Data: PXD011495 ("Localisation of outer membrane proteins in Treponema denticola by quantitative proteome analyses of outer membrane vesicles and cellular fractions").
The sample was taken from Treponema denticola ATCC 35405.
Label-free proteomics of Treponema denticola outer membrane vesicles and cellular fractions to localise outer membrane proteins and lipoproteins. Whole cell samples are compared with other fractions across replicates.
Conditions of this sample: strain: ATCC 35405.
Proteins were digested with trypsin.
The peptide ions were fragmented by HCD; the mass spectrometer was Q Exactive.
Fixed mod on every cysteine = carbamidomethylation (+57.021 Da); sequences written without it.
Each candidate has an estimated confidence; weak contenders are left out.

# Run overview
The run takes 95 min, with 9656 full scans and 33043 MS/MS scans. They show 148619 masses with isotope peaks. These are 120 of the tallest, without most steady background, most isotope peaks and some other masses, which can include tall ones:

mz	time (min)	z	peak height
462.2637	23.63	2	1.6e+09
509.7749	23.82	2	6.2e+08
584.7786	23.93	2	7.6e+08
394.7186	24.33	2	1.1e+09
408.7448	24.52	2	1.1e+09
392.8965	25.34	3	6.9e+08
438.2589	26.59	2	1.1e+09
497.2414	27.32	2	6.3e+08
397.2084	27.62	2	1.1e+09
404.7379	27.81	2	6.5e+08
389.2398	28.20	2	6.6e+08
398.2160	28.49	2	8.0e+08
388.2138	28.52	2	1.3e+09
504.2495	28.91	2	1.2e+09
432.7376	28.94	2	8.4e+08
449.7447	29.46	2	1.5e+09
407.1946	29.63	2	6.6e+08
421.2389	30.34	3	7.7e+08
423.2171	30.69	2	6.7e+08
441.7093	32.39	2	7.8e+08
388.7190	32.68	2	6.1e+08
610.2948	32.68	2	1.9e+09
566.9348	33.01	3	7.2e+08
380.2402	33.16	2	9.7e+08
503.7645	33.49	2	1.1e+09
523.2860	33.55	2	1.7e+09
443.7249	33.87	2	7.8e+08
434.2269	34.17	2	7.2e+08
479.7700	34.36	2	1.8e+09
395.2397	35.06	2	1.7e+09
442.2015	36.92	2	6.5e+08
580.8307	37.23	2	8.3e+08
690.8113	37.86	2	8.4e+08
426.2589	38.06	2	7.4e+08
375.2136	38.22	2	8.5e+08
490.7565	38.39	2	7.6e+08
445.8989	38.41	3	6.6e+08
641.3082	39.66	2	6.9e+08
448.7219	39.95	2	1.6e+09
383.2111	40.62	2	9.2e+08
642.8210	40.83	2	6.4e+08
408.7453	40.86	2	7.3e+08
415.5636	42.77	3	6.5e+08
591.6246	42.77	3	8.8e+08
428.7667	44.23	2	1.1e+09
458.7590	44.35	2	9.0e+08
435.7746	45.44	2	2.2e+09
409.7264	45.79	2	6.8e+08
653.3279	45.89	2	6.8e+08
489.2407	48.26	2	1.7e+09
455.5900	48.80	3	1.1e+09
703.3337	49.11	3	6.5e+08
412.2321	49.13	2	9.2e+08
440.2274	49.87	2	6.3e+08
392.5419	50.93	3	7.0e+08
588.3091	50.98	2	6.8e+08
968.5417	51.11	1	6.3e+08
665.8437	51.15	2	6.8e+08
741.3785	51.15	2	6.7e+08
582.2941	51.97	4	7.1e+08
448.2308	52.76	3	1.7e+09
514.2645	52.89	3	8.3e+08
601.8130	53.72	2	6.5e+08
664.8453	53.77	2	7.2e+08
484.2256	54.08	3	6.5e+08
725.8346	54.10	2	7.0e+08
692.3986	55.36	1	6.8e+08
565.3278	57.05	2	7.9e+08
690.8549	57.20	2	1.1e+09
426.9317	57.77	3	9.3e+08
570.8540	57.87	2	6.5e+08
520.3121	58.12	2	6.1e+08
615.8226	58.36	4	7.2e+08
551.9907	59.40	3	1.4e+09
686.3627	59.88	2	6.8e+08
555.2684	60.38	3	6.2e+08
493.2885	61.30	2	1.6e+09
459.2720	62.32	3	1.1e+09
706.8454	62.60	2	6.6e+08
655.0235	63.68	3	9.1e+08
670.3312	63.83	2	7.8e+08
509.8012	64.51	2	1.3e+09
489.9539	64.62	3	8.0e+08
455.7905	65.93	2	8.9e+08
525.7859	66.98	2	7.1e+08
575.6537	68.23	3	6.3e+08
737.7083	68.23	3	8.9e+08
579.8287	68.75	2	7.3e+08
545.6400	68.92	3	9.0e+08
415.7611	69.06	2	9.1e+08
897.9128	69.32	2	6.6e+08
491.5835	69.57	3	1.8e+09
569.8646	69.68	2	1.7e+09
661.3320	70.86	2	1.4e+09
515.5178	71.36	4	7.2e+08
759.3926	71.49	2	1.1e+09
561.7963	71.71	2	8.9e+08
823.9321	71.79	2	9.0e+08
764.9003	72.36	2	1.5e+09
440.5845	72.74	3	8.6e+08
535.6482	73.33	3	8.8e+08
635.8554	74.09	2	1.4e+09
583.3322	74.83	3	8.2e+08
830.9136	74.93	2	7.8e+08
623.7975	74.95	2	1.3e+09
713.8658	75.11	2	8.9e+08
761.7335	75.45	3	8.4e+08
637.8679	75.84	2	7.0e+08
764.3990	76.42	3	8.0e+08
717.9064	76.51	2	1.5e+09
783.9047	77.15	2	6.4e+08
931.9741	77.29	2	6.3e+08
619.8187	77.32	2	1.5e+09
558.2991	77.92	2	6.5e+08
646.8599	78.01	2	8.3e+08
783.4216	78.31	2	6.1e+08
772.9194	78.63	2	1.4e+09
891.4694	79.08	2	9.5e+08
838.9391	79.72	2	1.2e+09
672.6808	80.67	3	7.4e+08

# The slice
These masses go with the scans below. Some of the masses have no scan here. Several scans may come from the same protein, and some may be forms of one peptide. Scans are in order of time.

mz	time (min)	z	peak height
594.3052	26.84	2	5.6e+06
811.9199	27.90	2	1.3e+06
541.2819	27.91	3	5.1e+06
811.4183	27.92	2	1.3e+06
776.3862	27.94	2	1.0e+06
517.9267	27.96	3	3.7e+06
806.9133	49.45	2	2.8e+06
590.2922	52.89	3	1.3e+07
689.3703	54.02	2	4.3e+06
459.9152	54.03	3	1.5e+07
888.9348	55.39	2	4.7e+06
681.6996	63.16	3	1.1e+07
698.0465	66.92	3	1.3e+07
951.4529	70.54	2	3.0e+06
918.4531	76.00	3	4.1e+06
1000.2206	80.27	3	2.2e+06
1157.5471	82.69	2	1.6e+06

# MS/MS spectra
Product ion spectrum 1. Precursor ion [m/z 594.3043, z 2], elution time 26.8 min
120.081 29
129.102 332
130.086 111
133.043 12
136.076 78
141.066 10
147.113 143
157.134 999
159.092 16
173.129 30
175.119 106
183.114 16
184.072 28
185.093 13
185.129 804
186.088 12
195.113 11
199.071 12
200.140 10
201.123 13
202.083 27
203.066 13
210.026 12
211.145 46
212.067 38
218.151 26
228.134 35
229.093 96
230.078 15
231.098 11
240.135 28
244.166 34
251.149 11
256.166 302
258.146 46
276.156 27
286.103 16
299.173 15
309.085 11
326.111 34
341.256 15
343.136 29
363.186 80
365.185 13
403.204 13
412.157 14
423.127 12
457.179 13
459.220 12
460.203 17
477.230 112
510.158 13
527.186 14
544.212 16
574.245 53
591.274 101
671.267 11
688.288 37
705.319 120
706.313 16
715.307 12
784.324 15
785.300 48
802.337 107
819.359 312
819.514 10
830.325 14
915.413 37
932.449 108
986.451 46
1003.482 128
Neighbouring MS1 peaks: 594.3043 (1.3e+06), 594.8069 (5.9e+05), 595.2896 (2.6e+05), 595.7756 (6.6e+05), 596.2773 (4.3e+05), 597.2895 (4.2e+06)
Fragment annotation:
m/z 147.113: y1
m/z 276.156: y2
m/z 363.186: y3
m/z 477.230: y4
m/z 591.274: y5
m/z 705.319: y6
m/z 819.359: y7
m/z 932.449: y8
m/z 1003.482: y9
m/z 185.129: b2
m/z 256.166: b3
m/z 129.102: y1-H2O
m/z 130.086: y1-NH3
m/z 258.146: y2-H2O
m/z 459.220: y4-H2O
m/z 460.203: y4-NH3
m/z 574.245: y5-NH3
m/z 688.288: y6-NH3
m/z 802.337: y7-NH3
m/z 915.413: y8-NH3
m/z 986.451: y9-NH3
m/z 157.134: a2
m/z 184.072: int. NS-H2O
m/z 200.140: int. IN-CO
m/z 202.083: int. NS
m/z 228.134: int. IN
m/z 229.093: int. NN
m/z 299.173: int. AIN
m/z 343.136: int. NNN
m/z 457.179: int. NNNN
Top candidate: ALAINNNNSEK
Estimated probability: 99%

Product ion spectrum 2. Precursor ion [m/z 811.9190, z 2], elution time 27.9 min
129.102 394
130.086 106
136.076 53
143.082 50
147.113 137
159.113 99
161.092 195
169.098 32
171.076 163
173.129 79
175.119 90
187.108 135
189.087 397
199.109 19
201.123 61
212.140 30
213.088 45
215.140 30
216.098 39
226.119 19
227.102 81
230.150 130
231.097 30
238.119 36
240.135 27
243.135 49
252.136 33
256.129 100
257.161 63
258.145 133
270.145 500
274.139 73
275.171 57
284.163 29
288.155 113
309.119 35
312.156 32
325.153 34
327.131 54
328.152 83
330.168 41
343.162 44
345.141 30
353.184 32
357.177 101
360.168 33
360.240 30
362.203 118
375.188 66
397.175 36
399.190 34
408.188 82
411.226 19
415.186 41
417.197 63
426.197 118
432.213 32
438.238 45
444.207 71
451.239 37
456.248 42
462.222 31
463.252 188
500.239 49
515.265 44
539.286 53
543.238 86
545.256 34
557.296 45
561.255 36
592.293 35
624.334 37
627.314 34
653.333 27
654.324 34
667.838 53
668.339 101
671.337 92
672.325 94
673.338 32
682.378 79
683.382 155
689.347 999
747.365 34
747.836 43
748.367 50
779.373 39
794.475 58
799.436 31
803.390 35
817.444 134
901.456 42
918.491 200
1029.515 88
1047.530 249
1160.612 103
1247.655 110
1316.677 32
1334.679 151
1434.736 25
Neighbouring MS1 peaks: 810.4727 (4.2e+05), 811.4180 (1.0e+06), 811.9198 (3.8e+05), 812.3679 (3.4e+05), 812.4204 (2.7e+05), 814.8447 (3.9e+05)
Fragment annotation:
m/z 147.113: y1
m/z 275.171: y2
m/z 362.203: y3
m/z 463.252: y4
m/z 592.293: y5
m/z 689.347: y6
m/z 817.444: y7
m/z 918.491: y8
m/z 1047.530: y9
m/z 1160.612: y10
m/z 1247.655: y11
m/z 624.334: y11^2
m/z 1334.679: y12
m/z 667.838: y12^2
m/z 189.087: b2
m/z 288.155: b3
m/z 375.188: b4
m/z 462.222: b5
m/z 129.102: y1-H2O
m/z 130.086: y1-NH3
m/z 257.161: y2-H2O
m/z 258.145: y2-NH3
m/z 671.337: y6-H2O
m/z 672.325: y6-NH3
m/z 799.436: y7-H2O
m/z 901.456: y8-NH3
m/z 451.239: y8-NH3^2
m/z 1029.515: y9-H2O
m/z 515.265: y9-H2O^2
m/z 1316.677: y12-H2O
m/z 171.076: b2-H2O
m/z 270.145: b3-H2O
m/z 357.177: b4-H2O
m/z 444.207: b5-H2O
m/z 557.296: b6-H2O
m/z 161.092: a2
m/z 159.113: int. SV-CO
m/z 169.098: int. SV-H2O
m/z 173.129: int. SI-CO
m/z 187.108: int. SV
m/z 199.109: int. PE-CO
m/z 201.123: int. SI
m/z 212.140: int. TK-H2O
m/z 213.088: int. ET-H2O
m/z 215.140: int. IE-CO
m/z 216.098: int. SQ
m/z 227.102: int. PE
m/z 230.150: int. TK
m/z 231.097: int. ET
m/z 243.135: int. IE
m/z 256.129: int. SVS-H2O
m/z 274.139: int. SVS
m/z 312.156: int. SIE-H2O
m/z 328.152: int. PET
m/z 330.168: int. SIE
m/z 415.186: int. PETS
m/z 417.197: int. SSIE
m/z 456.248: int. ETKP
m/z 543.238: int. PETSQ
m/z 668.339: y12^2 M+1
Top candidate: TSVSSIETKPETSQK at M+1
Estimated probability: 99%

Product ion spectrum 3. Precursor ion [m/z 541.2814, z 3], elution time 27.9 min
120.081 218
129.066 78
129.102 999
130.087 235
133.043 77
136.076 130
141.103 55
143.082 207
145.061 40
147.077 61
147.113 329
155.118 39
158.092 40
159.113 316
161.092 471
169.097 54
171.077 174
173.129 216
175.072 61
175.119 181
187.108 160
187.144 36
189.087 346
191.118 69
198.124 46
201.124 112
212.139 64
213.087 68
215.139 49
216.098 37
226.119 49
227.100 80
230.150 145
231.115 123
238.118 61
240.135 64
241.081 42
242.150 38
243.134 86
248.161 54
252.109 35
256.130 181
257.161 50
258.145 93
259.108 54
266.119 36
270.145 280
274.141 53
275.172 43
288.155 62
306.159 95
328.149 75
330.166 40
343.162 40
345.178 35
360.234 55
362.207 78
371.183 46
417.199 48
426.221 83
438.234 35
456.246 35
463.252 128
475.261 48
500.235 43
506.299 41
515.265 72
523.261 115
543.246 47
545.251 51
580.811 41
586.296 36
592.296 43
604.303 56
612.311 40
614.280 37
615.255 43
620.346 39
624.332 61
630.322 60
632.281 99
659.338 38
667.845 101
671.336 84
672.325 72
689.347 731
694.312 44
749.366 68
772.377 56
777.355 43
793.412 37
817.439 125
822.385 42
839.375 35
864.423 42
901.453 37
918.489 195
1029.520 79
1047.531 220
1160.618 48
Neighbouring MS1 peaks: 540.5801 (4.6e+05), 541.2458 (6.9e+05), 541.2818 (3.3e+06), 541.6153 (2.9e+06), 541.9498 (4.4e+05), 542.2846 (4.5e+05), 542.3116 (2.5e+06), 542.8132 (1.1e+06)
Fragment annotation:
m/z 147.113: y1
m/z 275.172: y2
m/z 362.207: y3
m/z 463.252: y4
m/z 592.296: y5
m/z 689.347: y6
m/z 345.178: y6^2
m/z 817.439: y7
m/z 918.489: y8
m/z 1047.531: y9
m/z 1160.618: y10
m/z 580.811: y10^2
m/z 624.332: y11^2
m/z 667.845: y12^2
m/z 189.087: b2
m/z 288.155: b3
m/z 129.102: y1-H2O
m/z 130.087: y1-NH3
m/z 257.161: y2-H2O
m/z 258.145: y2-NH3
m/z 671.336: y6-H2O
m/z 672.325: y6-NH3
m/z 901.453: y8-NH3
m/z 1029.520: y9-H2O
m/z 515.265: y9-H2O^2
m/z 659.338: y12-NH3^2
m/z 171.077: b2-H2O
m/z 270.145: b3-H2O
m/z 161.092: a2
m/z 147.077: int. SS-CO
m/z 159.113: int. SV-CO
m/z 169.097: int. SV-H2O
m/z 173.129: int. SI-CO
m/z 175.072: int. SS
m/z 187.108: int. SV
m/z 201.124: int. SI
m/z 212.139: int. TK-H2O
m/z 215.139: int. IE-CO
m/z 216.098: int. SQ
m/z 230.150: int. TK
m/z 243.134: int. IE
m/z 256.130: int. SVS-H2O
m/z 274.141: int. SVS
m/z 328.149: int. PET
m/z 330.166: int. SIE
m/z 417.199: int. SSIE
m/z 456.246: int. ETKP
Top candidate: TSVSSIETKPETSQK
Estimated probability: 99%

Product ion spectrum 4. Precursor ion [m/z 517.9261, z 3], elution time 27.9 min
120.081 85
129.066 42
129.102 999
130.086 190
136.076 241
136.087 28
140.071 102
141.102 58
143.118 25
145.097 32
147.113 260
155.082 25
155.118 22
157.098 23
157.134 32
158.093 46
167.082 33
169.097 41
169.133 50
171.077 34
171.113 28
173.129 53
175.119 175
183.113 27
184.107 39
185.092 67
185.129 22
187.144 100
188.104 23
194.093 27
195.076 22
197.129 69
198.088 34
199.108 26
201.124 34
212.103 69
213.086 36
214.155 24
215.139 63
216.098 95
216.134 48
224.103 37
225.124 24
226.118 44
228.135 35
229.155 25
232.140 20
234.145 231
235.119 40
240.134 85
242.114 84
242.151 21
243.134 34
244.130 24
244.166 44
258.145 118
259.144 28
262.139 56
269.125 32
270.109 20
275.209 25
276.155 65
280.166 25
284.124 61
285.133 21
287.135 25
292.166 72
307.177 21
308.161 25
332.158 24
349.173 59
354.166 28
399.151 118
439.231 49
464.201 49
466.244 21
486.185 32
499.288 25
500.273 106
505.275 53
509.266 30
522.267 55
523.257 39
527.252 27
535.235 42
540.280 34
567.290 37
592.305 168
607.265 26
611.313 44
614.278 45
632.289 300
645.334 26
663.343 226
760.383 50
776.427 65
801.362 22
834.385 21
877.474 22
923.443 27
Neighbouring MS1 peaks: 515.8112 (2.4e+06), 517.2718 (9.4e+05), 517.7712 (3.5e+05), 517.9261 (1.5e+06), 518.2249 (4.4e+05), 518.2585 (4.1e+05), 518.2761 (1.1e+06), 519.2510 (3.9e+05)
Fragment annotation:
m/z 147.113: y1
m/z 234.145: y2
m/z 349.173: y3
m/z 464.201: y4
m/z 535.235: y5
m/z 632.289: y6
m/z 760.383: y7
m/z 923.443: y8
m/z 509.266: b9^2
m/z 129.102: y1-H2O
m/z 130.086: y1-NH3
m/z 216.134: y2-H2O
m/z 614.278: y6-H2O
m/z 212.103: b2-H2O
m/z 213.086: b2-NH3
m/z 439.231: b4-H2O
m/z 540.280: b5-H2O
m/z 611.313: b6-H2O
m/z 269.125: int. NTA-H2O
m/z 284.124: int. PAD
m/z 287.135: int. NTA
m/z 399.151: int. PADD
m/z 486.185: int. PADDS
m/z 136.076: imm(Y)
Top candidate: QTINTAYKPADDSK
Estimated probability: 99%
Further peaks fit a co-eluting peptide: ASTLASGVSSR (2+, m/z 518.28): y1 175.119, y5 505.275, y6 592.305, y7 663.343, y8 776.427, y9 877.474

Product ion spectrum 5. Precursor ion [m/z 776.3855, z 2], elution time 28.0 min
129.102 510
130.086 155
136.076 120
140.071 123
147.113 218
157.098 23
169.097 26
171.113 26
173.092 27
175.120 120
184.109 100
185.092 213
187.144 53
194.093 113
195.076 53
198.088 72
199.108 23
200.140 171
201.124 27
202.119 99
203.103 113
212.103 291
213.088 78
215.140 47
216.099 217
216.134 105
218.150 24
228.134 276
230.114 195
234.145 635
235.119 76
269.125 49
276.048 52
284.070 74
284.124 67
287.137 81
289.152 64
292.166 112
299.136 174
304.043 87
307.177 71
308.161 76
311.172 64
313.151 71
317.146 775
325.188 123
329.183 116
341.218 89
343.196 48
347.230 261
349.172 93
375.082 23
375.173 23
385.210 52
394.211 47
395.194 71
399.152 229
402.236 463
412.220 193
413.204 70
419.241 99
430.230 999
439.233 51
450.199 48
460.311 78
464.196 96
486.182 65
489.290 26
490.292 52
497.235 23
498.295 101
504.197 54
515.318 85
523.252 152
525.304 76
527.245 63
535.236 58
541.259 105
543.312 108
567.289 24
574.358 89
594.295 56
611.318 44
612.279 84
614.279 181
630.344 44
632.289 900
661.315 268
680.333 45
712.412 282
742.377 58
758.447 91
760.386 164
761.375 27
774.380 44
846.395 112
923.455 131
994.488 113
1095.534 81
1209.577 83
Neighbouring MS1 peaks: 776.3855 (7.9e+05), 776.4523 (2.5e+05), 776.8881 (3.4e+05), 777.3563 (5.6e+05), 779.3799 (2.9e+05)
The same neutral mass as scan 4, in a different charge state and at about the same time. Shared peaks include scan 4's y1, y2, y3, y4, y5, y6, y7 and y8.
Fragment annotation:
m/z 147.113: y1
m/z 234.145: y2
m/z 349.172: y3
m/z 464.196: y4
m/z 535.236: y5
m/z 632.289: y6
m/z 760.386: y7
m/z 923.455: y8
m/z 994.488: y9
m/z 1095.534: y10
m/z 1209.577: y11
m/z 230.114: b2
m/z 343.196: b3
m/z 129.102: y1-H2O
m/z 130.086: y1-NH3
m/z 216.134: y2-H2O
m/z 614.279: y6-H2O
m/z 742.377: y7-H2O
m/z 212.103: b2-H2O
m/z 213.088: b2-NH3
m/z 325.188: b3-H2O
m/z 439.233: b4-H2O
m/z 541.259: b5-NH3
m/z 611.318: b6-H2O
m/z 774.380: b7-H2O
m/z 202.119: a2
m/z 269.125: int. NTA-H2O
m/z 284.124: int. PAD
m/z 287.137: int. NTA
m/z 311.172: int. TIN-H2O
m/z 329.183: int. TIN
m/z 399.152: int. PADD
m/z 412.220: int. KPAD
m/z 430.230: int. TINT
m/z 450.199: int. NTAY
m/z 486.182: int. PADDS
m/z 136.076: imm(Y)
Top candidate: QTINTAYKPADDSK
Estimated probability: 99%

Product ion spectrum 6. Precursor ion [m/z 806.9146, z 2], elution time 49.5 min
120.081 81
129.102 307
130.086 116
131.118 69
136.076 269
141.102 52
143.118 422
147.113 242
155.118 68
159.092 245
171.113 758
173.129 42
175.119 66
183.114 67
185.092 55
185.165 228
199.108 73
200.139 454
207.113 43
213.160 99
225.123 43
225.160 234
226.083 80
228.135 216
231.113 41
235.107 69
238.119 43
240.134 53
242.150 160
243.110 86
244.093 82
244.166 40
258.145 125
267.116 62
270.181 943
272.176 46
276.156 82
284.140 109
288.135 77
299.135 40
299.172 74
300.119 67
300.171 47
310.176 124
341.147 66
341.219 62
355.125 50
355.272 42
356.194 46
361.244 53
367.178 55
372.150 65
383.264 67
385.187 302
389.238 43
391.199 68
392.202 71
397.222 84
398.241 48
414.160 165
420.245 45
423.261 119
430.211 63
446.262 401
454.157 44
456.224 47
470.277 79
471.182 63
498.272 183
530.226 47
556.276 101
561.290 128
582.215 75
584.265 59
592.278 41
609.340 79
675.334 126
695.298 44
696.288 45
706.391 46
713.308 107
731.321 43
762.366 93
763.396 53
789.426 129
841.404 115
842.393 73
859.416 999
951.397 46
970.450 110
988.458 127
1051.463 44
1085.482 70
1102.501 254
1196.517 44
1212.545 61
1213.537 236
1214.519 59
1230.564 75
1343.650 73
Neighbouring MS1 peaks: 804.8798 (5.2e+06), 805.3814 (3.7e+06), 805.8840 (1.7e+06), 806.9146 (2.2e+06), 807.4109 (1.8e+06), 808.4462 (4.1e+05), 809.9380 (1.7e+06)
Fragment annotation:
m/z 147.113: y1
m/z 276.156: y2
m/z 389.238: y3
m/z 446.262: y4
m/z 561.290: y5
m/z 675.334: y6
m/z 762.366: y7
m/z 859.416: y8
m/z 430.211: y8^2
m/z 988.458: y9
m/z 1102.501: y10
m/z 1230.564: y11
m/z 1343.650: y12
m/z 171.113: b2
m/z 270.181: b3
m/z 383.264: b4
m/z 129.102: y1-H2O
m/z 130.086: y1-NH3
m/z 258.145: y2-H2O
m/z 841.404: y8-H2O
m/z 842.393: y8-NH3
m/z 970.450: y9-H2O
m/z 1085.482: y10-NH3
m/z 1212.545: y11-H2O
m/z 1213.537: y11-NH3
m/z 143.118: a2
m/z 355.272: a4
m/z 185.092: int. PS
m/z 185.165: int. IV-CO
m/z 213.160: int. IV
m/z 226.083: int. NE-H2O
m/z 242.150: int. IQ
m/z 243.110: int. QN
m/z 244.093: int. NE
m/z 299.135: int. PSN
m/z 341.147: int. NEP
m/z 341.219: int. VIQ
m/z 356.194: int. IQN
m/z 372.150: int. QNE
m/z 414.160: int. PSND
m/z 471.182: int. PSNDG
m/z 584.265: int. PSNDGL
Top candidate: GIVIQNEPSNDGLEK
Estimated probability: 99%

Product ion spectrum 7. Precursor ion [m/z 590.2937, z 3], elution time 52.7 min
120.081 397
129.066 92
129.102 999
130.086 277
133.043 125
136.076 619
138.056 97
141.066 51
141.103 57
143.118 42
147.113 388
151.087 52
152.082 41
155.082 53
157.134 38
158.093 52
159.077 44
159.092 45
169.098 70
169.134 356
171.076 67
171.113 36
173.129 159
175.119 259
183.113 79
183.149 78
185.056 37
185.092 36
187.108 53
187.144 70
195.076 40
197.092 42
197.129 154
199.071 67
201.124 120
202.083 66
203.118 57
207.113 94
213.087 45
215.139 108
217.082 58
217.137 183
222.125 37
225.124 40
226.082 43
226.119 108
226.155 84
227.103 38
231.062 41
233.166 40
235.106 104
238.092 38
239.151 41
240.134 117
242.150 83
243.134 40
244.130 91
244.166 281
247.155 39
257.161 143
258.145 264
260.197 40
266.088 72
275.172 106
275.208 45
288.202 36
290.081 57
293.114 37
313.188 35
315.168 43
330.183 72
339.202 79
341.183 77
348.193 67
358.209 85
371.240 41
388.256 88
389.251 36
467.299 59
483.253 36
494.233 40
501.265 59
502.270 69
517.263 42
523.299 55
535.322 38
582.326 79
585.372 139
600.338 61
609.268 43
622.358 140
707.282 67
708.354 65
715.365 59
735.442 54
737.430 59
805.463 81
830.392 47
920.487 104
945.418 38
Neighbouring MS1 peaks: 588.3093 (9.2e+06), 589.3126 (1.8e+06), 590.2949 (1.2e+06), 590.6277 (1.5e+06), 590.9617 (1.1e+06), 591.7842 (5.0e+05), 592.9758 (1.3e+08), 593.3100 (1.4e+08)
Fragment annotation:
m/z 147.113: y1
m/z 275.172: y2
m/z 388.256: y3
m/z 535.322: y4
m/z 622.358: y5
m/z 735.442: y6
m/z 502.270: b4
m/z 129.102: y1-H2O
m/z 130.086: y1-NH3
m/z 257.161: y2-H2O
m/z 258.145: y2-NH3
m/z 609.268: b10-NH3^2
m/z 217.137: a2
m/z 330.183: int. ISF-H2O
m/z 348.193: int. ISF
m/z 120.081: imm(F)
m/z 133.043: imm(C(cam))
Top candidate: LMKEENCEISFIQK
Estimated probability: 98%

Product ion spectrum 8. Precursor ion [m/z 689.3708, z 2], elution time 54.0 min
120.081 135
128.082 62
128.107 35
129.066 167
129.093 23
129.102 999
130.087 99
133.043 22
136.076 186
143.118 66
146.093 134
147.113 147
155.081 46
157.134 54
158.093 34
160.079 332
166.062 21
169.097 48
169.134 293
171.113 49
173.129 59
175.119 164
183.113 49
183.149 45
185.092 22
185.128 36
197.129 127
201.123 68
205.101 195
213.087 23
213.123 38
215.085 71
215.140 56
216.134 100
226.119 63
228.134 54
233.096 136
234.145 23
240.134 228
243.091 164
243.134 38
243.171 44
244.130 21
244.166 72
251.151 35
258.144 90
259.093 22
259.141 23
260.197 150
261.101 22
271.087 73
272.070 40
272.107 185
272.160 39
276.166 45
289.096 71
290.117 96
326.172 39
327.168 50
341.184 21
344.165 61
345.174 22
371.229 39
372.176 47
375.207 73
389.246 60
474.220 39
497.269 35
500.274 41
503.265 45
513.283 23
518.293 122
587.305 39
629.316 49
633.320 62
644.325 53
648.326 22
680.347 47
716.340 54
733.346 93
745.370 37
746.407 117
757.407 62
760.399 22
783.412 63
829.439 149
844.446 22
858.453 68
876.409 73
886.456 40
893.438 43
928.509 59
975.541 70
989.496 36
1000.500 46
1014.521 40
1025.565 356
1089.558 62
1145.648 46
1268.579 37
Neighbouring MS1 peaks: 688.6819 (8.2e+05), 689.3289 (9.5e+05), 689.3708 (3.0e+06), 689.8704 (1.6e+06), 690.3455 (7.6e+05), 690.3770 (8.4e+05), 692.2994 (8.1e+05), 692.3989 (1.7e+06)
Fragment annotation:
m/z 260.197: y2
m/z 389.246: y3
m/z 760.399: y6
m/z 975.541: y8
m/z 1145.648: y10
m/z 233.096: b2
m/z 290.117: b3
m/z 876.409: b8
m/z 989.496: b9
m/z 243.171: y2-NH3
m/z 371.229: y3-H2O
m/z 215.085: b2-H2O
m/z 272.107: b3-H2O
m/z 205.101: a2
Top candidate: MTGLSKEEIEKL
Estimated probability: 90%
Further peaks fit a co-eluting peptide: QCPVM(ox)LDEITR (2+, m/z 689.33): y1 175.119, y2 276.166, b2 289.096, y4 518.293, y5 633.320, y6 746.407, y7 893.438, y9 1089.558

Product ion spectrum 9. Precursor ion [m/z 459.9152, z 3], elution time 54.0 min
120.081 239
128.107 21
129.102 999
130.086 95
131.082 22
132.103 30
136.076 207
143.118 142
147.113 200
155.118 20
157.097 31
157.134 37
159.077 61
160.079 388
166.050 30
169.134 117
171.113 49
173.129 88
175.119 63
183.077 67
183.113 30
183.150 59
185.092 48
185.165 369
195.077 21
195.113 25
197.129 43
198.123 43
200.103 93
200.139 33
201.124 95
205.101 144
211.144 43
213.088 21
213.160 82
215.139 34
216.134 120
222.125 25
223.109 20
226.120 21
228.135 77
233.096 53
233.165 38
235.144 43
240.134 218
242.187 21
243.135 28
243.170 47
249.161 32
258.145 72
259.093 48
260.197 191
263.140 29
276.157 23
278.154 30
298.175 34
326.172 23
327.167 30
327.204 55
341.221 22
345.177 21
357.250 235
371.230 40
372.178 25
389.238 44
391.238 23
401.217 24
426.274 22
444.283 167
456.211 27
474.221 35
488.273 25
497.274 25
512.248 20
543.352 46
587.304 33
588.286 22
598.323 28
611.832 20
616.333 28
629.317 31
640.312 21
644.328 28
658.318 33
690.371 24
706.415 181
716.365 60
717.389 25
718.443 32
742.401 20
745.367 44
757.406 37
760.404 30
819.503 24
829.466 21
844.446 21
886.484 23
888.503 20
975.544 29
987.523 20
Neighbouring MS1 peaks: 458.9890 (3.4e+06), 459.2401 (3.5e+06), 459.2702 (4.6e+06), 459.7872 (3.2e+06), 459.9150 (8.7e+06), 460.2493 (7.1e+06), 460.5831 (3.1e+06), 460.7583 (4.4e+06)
The same neutral mass as scan 8, at another charge and at about the same time. Recurring here: scan 8's b2, y2, y3, y6 and y8.
Fragment annotation:
m/z 132.103: y1
m/z 260.197: y2
m/z 389.238: y3
m/z 760.404: y6
m/z 888.503: y7
m/z 975.544: y8
m/z 488.273: y8^2
m/z 233.096: b2
m/z 242.187: y2-H2O
m/z 243.170: y2-NH3
m/z 371.230: y3-H2O
m/z 742.401: y6-H2O
m/z 205.101: a2
Top candidate: MTGLSKEEIEKL
Estimated probability: 90%

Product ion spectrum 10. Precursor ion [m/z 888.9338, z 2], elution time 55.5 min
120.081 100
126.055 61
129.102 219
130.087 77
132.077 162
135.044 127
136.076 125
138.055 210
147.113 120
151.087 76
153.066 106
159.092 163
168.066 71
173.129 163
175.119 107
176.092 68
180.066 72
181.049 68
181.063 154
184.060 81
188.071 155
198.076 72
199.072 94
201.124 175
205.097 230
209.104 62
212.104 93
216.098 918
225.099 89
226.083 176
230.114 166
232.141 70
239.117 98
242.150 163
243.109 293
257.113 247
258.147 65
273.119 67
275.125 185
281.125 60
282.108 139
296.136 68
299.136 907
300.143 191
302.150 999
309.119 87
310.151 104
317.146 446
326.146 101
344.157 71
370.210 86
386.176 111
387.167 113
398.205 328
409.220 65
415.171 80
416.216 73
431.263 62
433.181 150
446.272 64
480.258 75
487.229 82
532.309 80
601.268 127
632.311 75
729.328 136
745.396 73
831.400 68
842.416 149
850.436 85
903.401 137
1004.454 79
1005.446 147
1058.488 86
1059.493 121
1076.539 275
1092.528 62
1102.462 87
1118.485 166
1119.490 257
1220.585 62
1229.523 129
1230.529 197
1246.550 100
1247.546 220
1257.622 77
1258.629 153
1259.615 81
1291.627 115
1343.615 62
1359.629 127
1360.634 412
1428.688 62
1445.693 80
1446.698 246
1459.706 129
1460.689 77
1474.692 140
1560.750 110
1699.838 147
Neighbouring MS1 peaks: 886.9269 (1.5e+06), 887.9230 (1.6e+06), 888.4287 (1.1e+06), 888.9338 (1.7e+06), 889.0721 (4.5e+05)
Fragment annotation:
m/z 147.113: y1
m/z 431.263: y4
m/z 532.309: y5
m/z 850.436: y8
m/z 1076.539: y10
m/z 243.109: b2
m/z 344.157: b3
m/z 129.102: y1-H2O
m/z 130.087: y1-NH3
m/z 225.099: b2-H2O
m/z 226.083: b2-NH3
m/z 326.146: b3-H2O
m/z 120.081: imm(F)
Top candidate: NQTQLDPENGFTNAVK at M+1
Estimated probability: 90%

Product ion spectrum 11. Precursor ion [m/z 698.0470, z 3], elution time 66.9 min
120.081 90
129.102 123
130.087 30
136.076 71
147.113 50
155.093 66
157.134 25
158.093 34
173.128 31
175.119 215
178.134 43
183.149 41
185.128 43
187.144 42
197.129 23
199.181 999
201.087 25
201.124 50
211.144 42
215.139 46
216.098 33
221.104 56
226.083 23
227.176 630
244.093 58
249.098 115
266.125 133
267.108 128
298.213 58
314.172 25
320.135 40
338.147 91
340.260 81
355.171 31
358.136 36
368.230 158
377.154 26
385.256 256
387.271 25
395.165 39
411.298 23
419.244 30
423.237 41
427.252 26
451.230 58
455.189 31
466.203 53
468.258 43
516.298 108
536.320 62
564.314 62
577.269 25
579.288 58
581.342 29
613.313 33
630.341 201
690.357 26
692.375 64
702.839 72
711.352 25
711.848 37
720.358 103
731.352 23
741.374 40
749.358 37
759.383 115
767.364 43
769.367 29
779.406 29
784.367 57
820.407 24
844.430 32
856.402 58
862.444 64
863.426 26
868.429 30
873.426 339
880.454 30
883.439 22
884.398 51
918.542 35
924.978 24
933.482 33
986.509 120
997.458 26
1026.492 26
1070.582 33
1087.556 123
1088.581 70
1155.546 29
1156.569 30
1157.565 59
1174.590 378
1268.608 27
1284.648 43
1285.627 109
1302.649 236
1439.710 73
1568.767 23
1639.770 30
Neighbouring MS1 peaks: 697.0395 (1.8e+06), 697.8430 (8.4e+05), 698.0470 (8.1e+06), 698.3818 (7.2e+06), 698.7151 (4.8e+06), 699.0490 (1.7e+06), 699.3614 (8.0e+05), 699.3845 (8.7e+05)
Fragment annotation:
m/z 175.119: y1
m/z 385.256: y3
m/z 516.298: y4
m/z 630.341: y5
m/z 759.383: y6
m/z 873.426: y7
m/z 986.509: y8
m/z 1087.556: y9
m/z 1174.590: y10
m/z 1302.649: y11
m/z 1439.710: y12
m/z 720.358: y12^2
m/z 933.482: y16^2
m/z 227.176: b2
m/z 340.260: b3
m/z 918.542: b8
m/z 158.093: y1-NH3
m/z 368.230: y3-NH3
m/z 613.313: y5-NH3
m/z 741.374: y6-H2O
m/z 856.402: y7-NH3
m/z 1157.565: y10-NH3
m/z 579.288: y10-NH3^2
m/z 1284.648: y11-H2O
m/z 1285.627: y11-NH3
m/z 711.352: y12-H2O^2
m/z 711.848: y12-NH3^2
m/z 868.429: y15-NH3^2
m/z 199.181: a2
m/z 692.375: prec-NH3^3
m/z 157.134: int. LA-CO
m/z 183.149: int. PL-CO
m/z 185.128: int. LA
m/z 187.144: int. TI-CO
m/z 197.129: int. TI-H2O
m/z 201.087: int. AE
m/z 211.144: int. PL
m/z 215.139: int. TI
m/z 216.098: int. QS
m/z 226.083: int. NE-H2O
m/z 244.093: int. NE
m/z 249.098: int. EH-H2O
m/z 266.125: int. HQ
m/z 267.108: int. EH
m/z 298.213: int. ILA
m/z 314.172: int. LAE
m/z 320.135: int. AEH-H2O
m/z 338.147: int. AEH
m/z 358.136: int. NEN
m/z 411.298: int. IILA
m/z 427.252: int. ILAE
m/z 451.230: int. LAEH
m/z 466.203: int. AEHQ
Top candidate: IIILAEHQSTINENMPLR
Estimated probability: 99%

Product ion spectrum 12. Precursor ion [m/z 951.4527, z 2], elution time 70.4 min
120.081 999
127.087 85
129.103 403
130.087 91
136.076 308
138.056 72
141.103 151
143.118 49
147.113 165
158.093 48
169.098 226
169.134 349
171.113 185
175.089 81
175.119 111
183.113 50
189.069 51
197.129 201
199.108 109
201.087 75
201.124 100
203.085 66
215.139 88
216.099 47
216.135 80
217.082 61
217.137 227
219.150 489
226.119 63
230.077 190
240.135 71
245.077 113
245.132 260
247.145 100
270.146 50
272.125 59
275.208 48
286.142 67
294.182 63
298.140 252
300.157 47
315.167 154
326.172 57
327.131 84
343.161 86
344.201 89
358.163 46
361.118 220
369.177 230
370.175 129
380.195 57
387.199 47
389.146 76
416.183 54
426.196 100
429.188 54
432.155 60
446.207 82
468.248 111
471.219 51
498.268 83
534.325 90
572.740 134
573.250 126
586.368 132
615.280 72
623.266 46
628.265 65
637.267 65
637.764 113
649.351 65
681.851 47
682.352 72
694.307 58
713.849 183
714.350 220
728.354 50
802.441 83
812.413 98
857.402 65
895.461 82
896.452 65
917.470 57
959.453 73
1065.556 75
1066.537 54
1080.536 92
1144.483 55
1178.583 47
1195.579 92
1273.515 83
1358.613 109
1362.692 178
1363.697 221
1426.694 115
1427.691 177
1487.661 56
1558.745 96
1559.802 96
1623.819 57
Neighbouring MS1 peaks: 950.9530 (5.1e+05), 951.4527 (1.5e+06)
Fragment annotation:
m/z 175.119: y1
m/z 586.368: y5
m/z 802.441: y7
m/z 917.470: y8
m/z 1080.536: y9
m/z 1358.613: y11
m/z 1487.661: y12
m/z 245.132: b2
m/z 344.201: b3
m/z 158.093: y1-NH3
m/z 217.137: a2
m/z 136.076: imm(Y)
Top candidate: MLVAEYDYDTDIAVQR
Estimated probability: 90%

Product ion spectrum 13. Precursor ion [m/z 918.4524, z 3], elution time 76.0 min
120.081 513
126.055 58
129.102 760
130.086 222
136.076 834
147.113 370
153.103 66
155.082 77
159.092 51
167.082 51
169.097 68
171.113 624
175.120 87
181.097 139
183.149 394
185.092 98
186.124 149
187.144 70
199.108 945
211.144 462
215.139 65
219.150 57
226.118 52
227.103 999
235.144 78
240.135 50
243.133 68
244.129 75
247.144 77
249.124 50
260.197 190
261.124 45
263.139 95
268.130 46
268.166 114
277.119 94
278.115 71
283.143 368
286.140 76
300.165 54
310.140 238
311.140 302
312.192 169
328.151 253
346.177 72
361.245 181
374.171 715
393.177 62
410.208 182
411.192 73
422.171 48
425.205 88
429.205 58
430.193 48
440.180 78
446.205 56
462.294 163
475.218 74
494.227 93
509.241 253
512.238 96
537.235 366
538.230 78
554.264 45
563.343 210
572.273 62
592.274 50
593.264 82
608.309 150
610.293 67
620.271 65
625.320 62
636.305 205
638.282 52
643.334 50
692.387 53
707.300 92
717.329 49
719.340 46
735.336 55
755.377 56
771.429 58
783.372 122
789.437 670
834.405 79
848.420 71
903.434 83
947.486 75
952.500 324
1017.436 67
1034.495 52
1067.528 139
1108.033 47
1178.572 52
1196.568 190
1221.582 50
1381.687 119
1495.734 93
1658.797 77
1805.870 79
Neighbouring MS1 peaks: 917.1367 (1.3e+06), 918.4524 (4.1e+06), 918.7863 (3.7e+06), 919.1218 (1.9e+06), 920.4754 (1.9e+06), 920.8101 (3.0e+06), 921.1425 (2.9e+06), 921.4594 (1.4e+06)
Fragment annotation:
m/z 147.113: y1
m/z 260.197: y2
m/z 361.245: y3
m/z 462.294: y4
m/z 563.343: y5
m/z 692.387: y6
m/z 789.437: y7
m/z 952.500: y8
m/z 1067.528: y9
m/z 1196.568: y10
m/z 1381.687: y12
m/z 1495.734: y13
m/z 1658.797: y14
m/z 1805.870: y15
m/z 903.434: y15^2
m/z 1034.495: y17^2
m/z 1108.033: y18^2
m/z 211.144: b2
m/z 312.192: b3
m/z 848.420: b7
m/z 947.486: b8
m/z 129.102: y1-H2O
m/z 130.086: y1-NH3
m/z 771.429: y7-H2O
m/z 834.405: b14-H2O^2
m/z 183.149: a2
m/z 300.165: int. NGK
m/z 310.140: int. TPE-H2O
m/z 328.151: int. TPE
m/z 374.171: int. PEF
m/z 410.208: int. FYV
m/z 422.171: int. EFY-H2O
m/z 425.205: int. PTPE
m/z 430.193: int. GKED
m/z 440.180: int. EFY
m/z 475.218: int. TPEF
m/z 537.235: int. PEFY
m/z 572.273: int. PTPEF
m/z 636.305: int. PEFYV
m/z 643.334: int. PETTTL
m/z 735.336: int. PTPEFY
m/z 783.372: int. PEFYVF
m/z 120.081: imm(F)
m/z 136.076: imm(Y)
Top candidate: IPTPEFYVFYNGKEDYPETTTLK at M+1
Estimated probability: 99%

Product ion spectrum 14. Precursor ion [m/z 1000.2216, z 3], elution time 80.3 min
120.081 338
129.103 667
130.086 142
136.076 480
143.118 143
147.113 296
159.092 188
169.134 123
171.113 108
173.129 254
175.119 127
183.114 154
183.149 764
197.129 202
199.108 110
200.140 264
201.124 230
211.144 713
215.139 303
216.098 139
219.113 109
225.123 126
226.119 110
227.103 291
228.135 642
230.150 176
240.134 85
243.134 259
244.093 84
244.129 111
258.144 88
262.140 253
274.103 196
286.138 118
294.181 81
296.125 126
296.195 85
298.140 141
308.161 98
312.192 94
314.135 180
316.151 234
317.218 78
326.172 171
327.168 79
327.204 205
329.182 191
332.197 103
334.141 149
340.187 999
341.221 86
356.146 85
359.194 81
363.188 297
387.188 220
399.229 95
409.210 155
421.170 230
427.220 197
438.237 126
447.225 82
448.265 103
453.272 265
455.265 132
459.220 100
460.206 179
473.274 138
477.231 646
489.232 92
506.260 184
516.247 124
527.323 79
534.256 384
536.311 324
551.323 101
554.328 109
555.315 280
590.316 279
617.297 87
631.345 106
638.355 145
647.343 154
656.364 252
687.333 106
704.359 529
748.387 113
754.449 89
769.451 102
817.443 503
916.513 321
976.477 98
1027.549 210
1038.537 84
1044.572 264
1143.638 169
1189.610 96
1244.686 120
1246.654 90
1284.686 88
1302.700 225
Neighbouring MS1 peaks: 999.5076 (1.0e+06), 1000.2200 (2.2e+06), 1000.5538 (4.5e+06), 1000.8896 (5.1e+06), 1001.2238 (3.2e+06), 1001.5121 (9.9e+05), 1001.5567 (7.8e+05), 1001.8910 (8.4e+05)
Fragment annotation:
m/z 147.113: y1
m/z 262.140: y2
m/z 363.188: y3
m/z 477.231: y4
m/z 590.316: y5
m/z 704.359: y6
m/z 817.443: y7
m/z 916.513: y8
m/z 1044.572: y9
m/z 1143.638: y10
m/z 1244.686: y11
m/z 201.124: b2
m/z 316.151: b3
m/z 387.188: b4
m/z 534.256: b5
m/z 647.343: b6
m/z 748.387: b7
m/z 1189.610: b11
m/z 1302.700: b12
m/z 129.103: y1-H2O
m/z 130.086: y1-NH3
m/z 244.129: y2-H2O
m/z 459.220: y4-H2O
m/z 460.206: y4-NH3
m/z 687.333: y6-NH3
m/z 1027.549: y9-NH3
m/z 183.114: b2-H2O
m/z 298.140: b3-H2O
m/z 516.247: b5-H2O
m/z 1284.686: b12-H2O
m/z 173.129: a2
m/z 359.194: a4
m/z 506.260: a5
m/z 274.103: int. SDA
m/z 296.125: int. PES-H2O
m/z 314.135: int. PES
m/z 327.204: int. TKP
m/z 329.182: int. TVQ
m/z 332.197: int. AFI
m/z 334.141: int. DAF
m/z 340.187: int. PLE
m/z 341.221: int. QVL
m/z 421.170: int. SDAF
m/z 427.220: int. PESI
m/z 447.225: int. DAFI
m/z 453.272: int. IPLE
m/z 455.265: int. QVLN
m/z 120.081: imm(F)
Top candidate: LSDAFITKPESIPLELTVQVLNINTDK
Estimated probability: 99%

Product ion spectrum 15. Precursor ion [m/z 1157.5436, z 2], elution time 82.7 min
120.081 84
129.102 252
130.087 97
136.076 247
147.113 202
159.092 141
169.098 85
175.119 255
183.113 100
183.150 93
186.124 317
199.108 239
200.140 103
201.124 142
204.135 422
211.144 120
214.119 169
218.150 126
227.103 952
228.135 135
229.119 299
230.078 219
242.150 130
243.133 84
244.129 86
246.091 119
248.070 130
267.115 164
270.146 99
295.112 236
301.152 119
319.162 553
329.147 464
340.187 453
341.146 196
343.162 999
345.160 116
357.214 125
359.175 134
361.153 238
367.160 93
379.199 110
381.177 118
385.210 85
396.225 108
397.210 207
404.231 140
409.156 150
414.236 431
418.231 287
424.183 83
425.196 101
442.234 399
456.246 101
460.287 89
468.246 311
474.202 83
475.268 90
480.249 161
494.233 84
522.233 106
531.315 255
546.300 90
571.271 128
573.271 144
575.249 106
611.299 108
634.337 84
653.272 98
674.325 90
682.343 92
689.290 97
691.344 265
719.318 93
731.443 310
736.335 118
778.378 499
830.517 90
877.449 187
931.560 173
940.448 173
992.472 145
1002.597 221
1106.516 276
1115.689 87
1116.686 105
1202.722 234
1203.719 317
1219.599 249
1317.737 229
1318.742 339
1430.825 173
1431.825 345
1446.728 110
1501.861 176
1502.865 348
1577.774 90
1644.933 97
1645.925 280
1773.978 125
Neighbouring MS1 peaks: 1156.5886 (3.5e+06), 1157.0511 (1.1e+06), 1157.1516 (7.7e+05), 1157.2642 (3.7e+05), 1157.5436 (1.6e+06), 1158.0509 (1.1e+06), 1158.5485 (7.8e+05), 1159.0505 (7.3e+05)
Fragment annotation:
m/z 147.113: y1
m/z 204.135: y2
m/z 319.162: y3
m/z 418.231: y4
m/z 531.315: y5
m/z 691.344: y6
m/z 778.378: y7
m/z 877.449: y8
m/z 992.472: y9
m/z 1106.516: y10
m/z 1219.599: y11
m/z 1446.728: y13
m/z 1577.774: y14
m/z 229.119: b2
m/z 343.162: b3
m/z 442.234: b4
m/z 573.271: b5
m/z 736.335: b6
m/z 129.102: y1-H2O
m/z 130.087: y1-NH3
m/z 186.124: y2-H2O
m/z 301.152: y3-H2O
m/z 674.325: y6-NH3
m/z 201.124: a2
m/z 414.236: a4
m/z 329.147: int. DNV
m/z 345.160: int. NVM
m/z 359.175: int. MNI
m/z 361.153: int. SCL
m/z 385.210: int. LVDG
m/z 409.156: int. YMN
m/z 456.246: int. IIND
m/z 136.076: imm(Y)
Top candidate: LDNVMYMNIINDVSCLVDGK at M+1
Estimated probability: 80%
Runners-up: LDNVMYMN(deam)IINDVSCLVDGK, 10%
Deamidation and a 13C precursor both add about 1 Da.

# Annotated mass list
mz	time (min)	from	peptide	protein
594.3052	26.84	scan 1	ALAINNNNSEK	fliD
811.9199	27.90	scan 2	TSVSSIETKPETSQK at M+1	fliD
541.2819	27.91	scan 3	TSVSSIETKPETSQK	fliD
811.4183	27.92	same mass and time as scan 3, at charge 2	TSVSSIETKPETSQK	fliD
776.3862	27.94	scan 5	QTINTAYKPADDSK	fliD
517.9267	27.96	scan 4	QTINTAYKPADDSK	fliD
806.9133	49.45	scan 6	GIVIQNEPSNDGLEK	fliD
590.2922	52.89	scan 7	LMKEENCEISFIQK	Transposase (putative) YhgA-like domain-containing protein (Q73LC7)
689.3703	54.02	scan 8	MTGLSKEEIEKL	Transposase (putative) YhgA-like domain-containing protein (Q73LC7)
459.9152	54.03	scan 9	MTGLSKEEIEKL	Transposase (putative) YhgA-like domain-containing protein (Q73LC7)
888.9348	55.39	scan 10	NQTQLDPENGFTNAVK at M+1	Transposase (putative) YhgA-like domain-containing protein (Q73LC7)
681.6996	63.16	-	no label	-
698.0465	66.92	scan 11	IIILAEHQSTINENMPLR	Transposase (putative) YhgA-like domain-containing protein (Q73LC7)
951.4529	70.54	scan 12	MLVAEYDYDTDIAVQR	Transposase (putative) YhgA-like domain-containing protein (Q73LC7)
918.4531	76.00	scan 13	IPTPEFYVFYNGKEDYPETTTLK at M+1	Transposase (putative) YhgA-like domain-containing protein (Q73LC7)
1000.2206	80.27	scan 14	LSDAFITKPESIPLELTVQVLNINTDK	Transposase (putative) YhgA-like domain-containing protein (Q73LC7)
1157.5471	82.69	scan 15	LDNVMYMNIINDVSCLVDGK at M+1 (uncertain)	a variant or close relative of Transposase (putative) YhgA-like domain-containing protein (Q73LC7)

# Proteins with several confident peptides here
- Scans 1, 2, 3, 4, 5 and 6: 4 peptides of Flagellar hook-associated protein 2 (fliD, Q73MN6). These scans cover residues 210-224, 273-287, 341-351 and 492-505 of its 652 residues.
- Scans 7, 8, 9, 10, 11, 12, 13, 14 and 15: 8 peptides of Transposase (putative) YhgA-like domain-containing protein (TDE_1938, Q73LC7) or of its close relatives.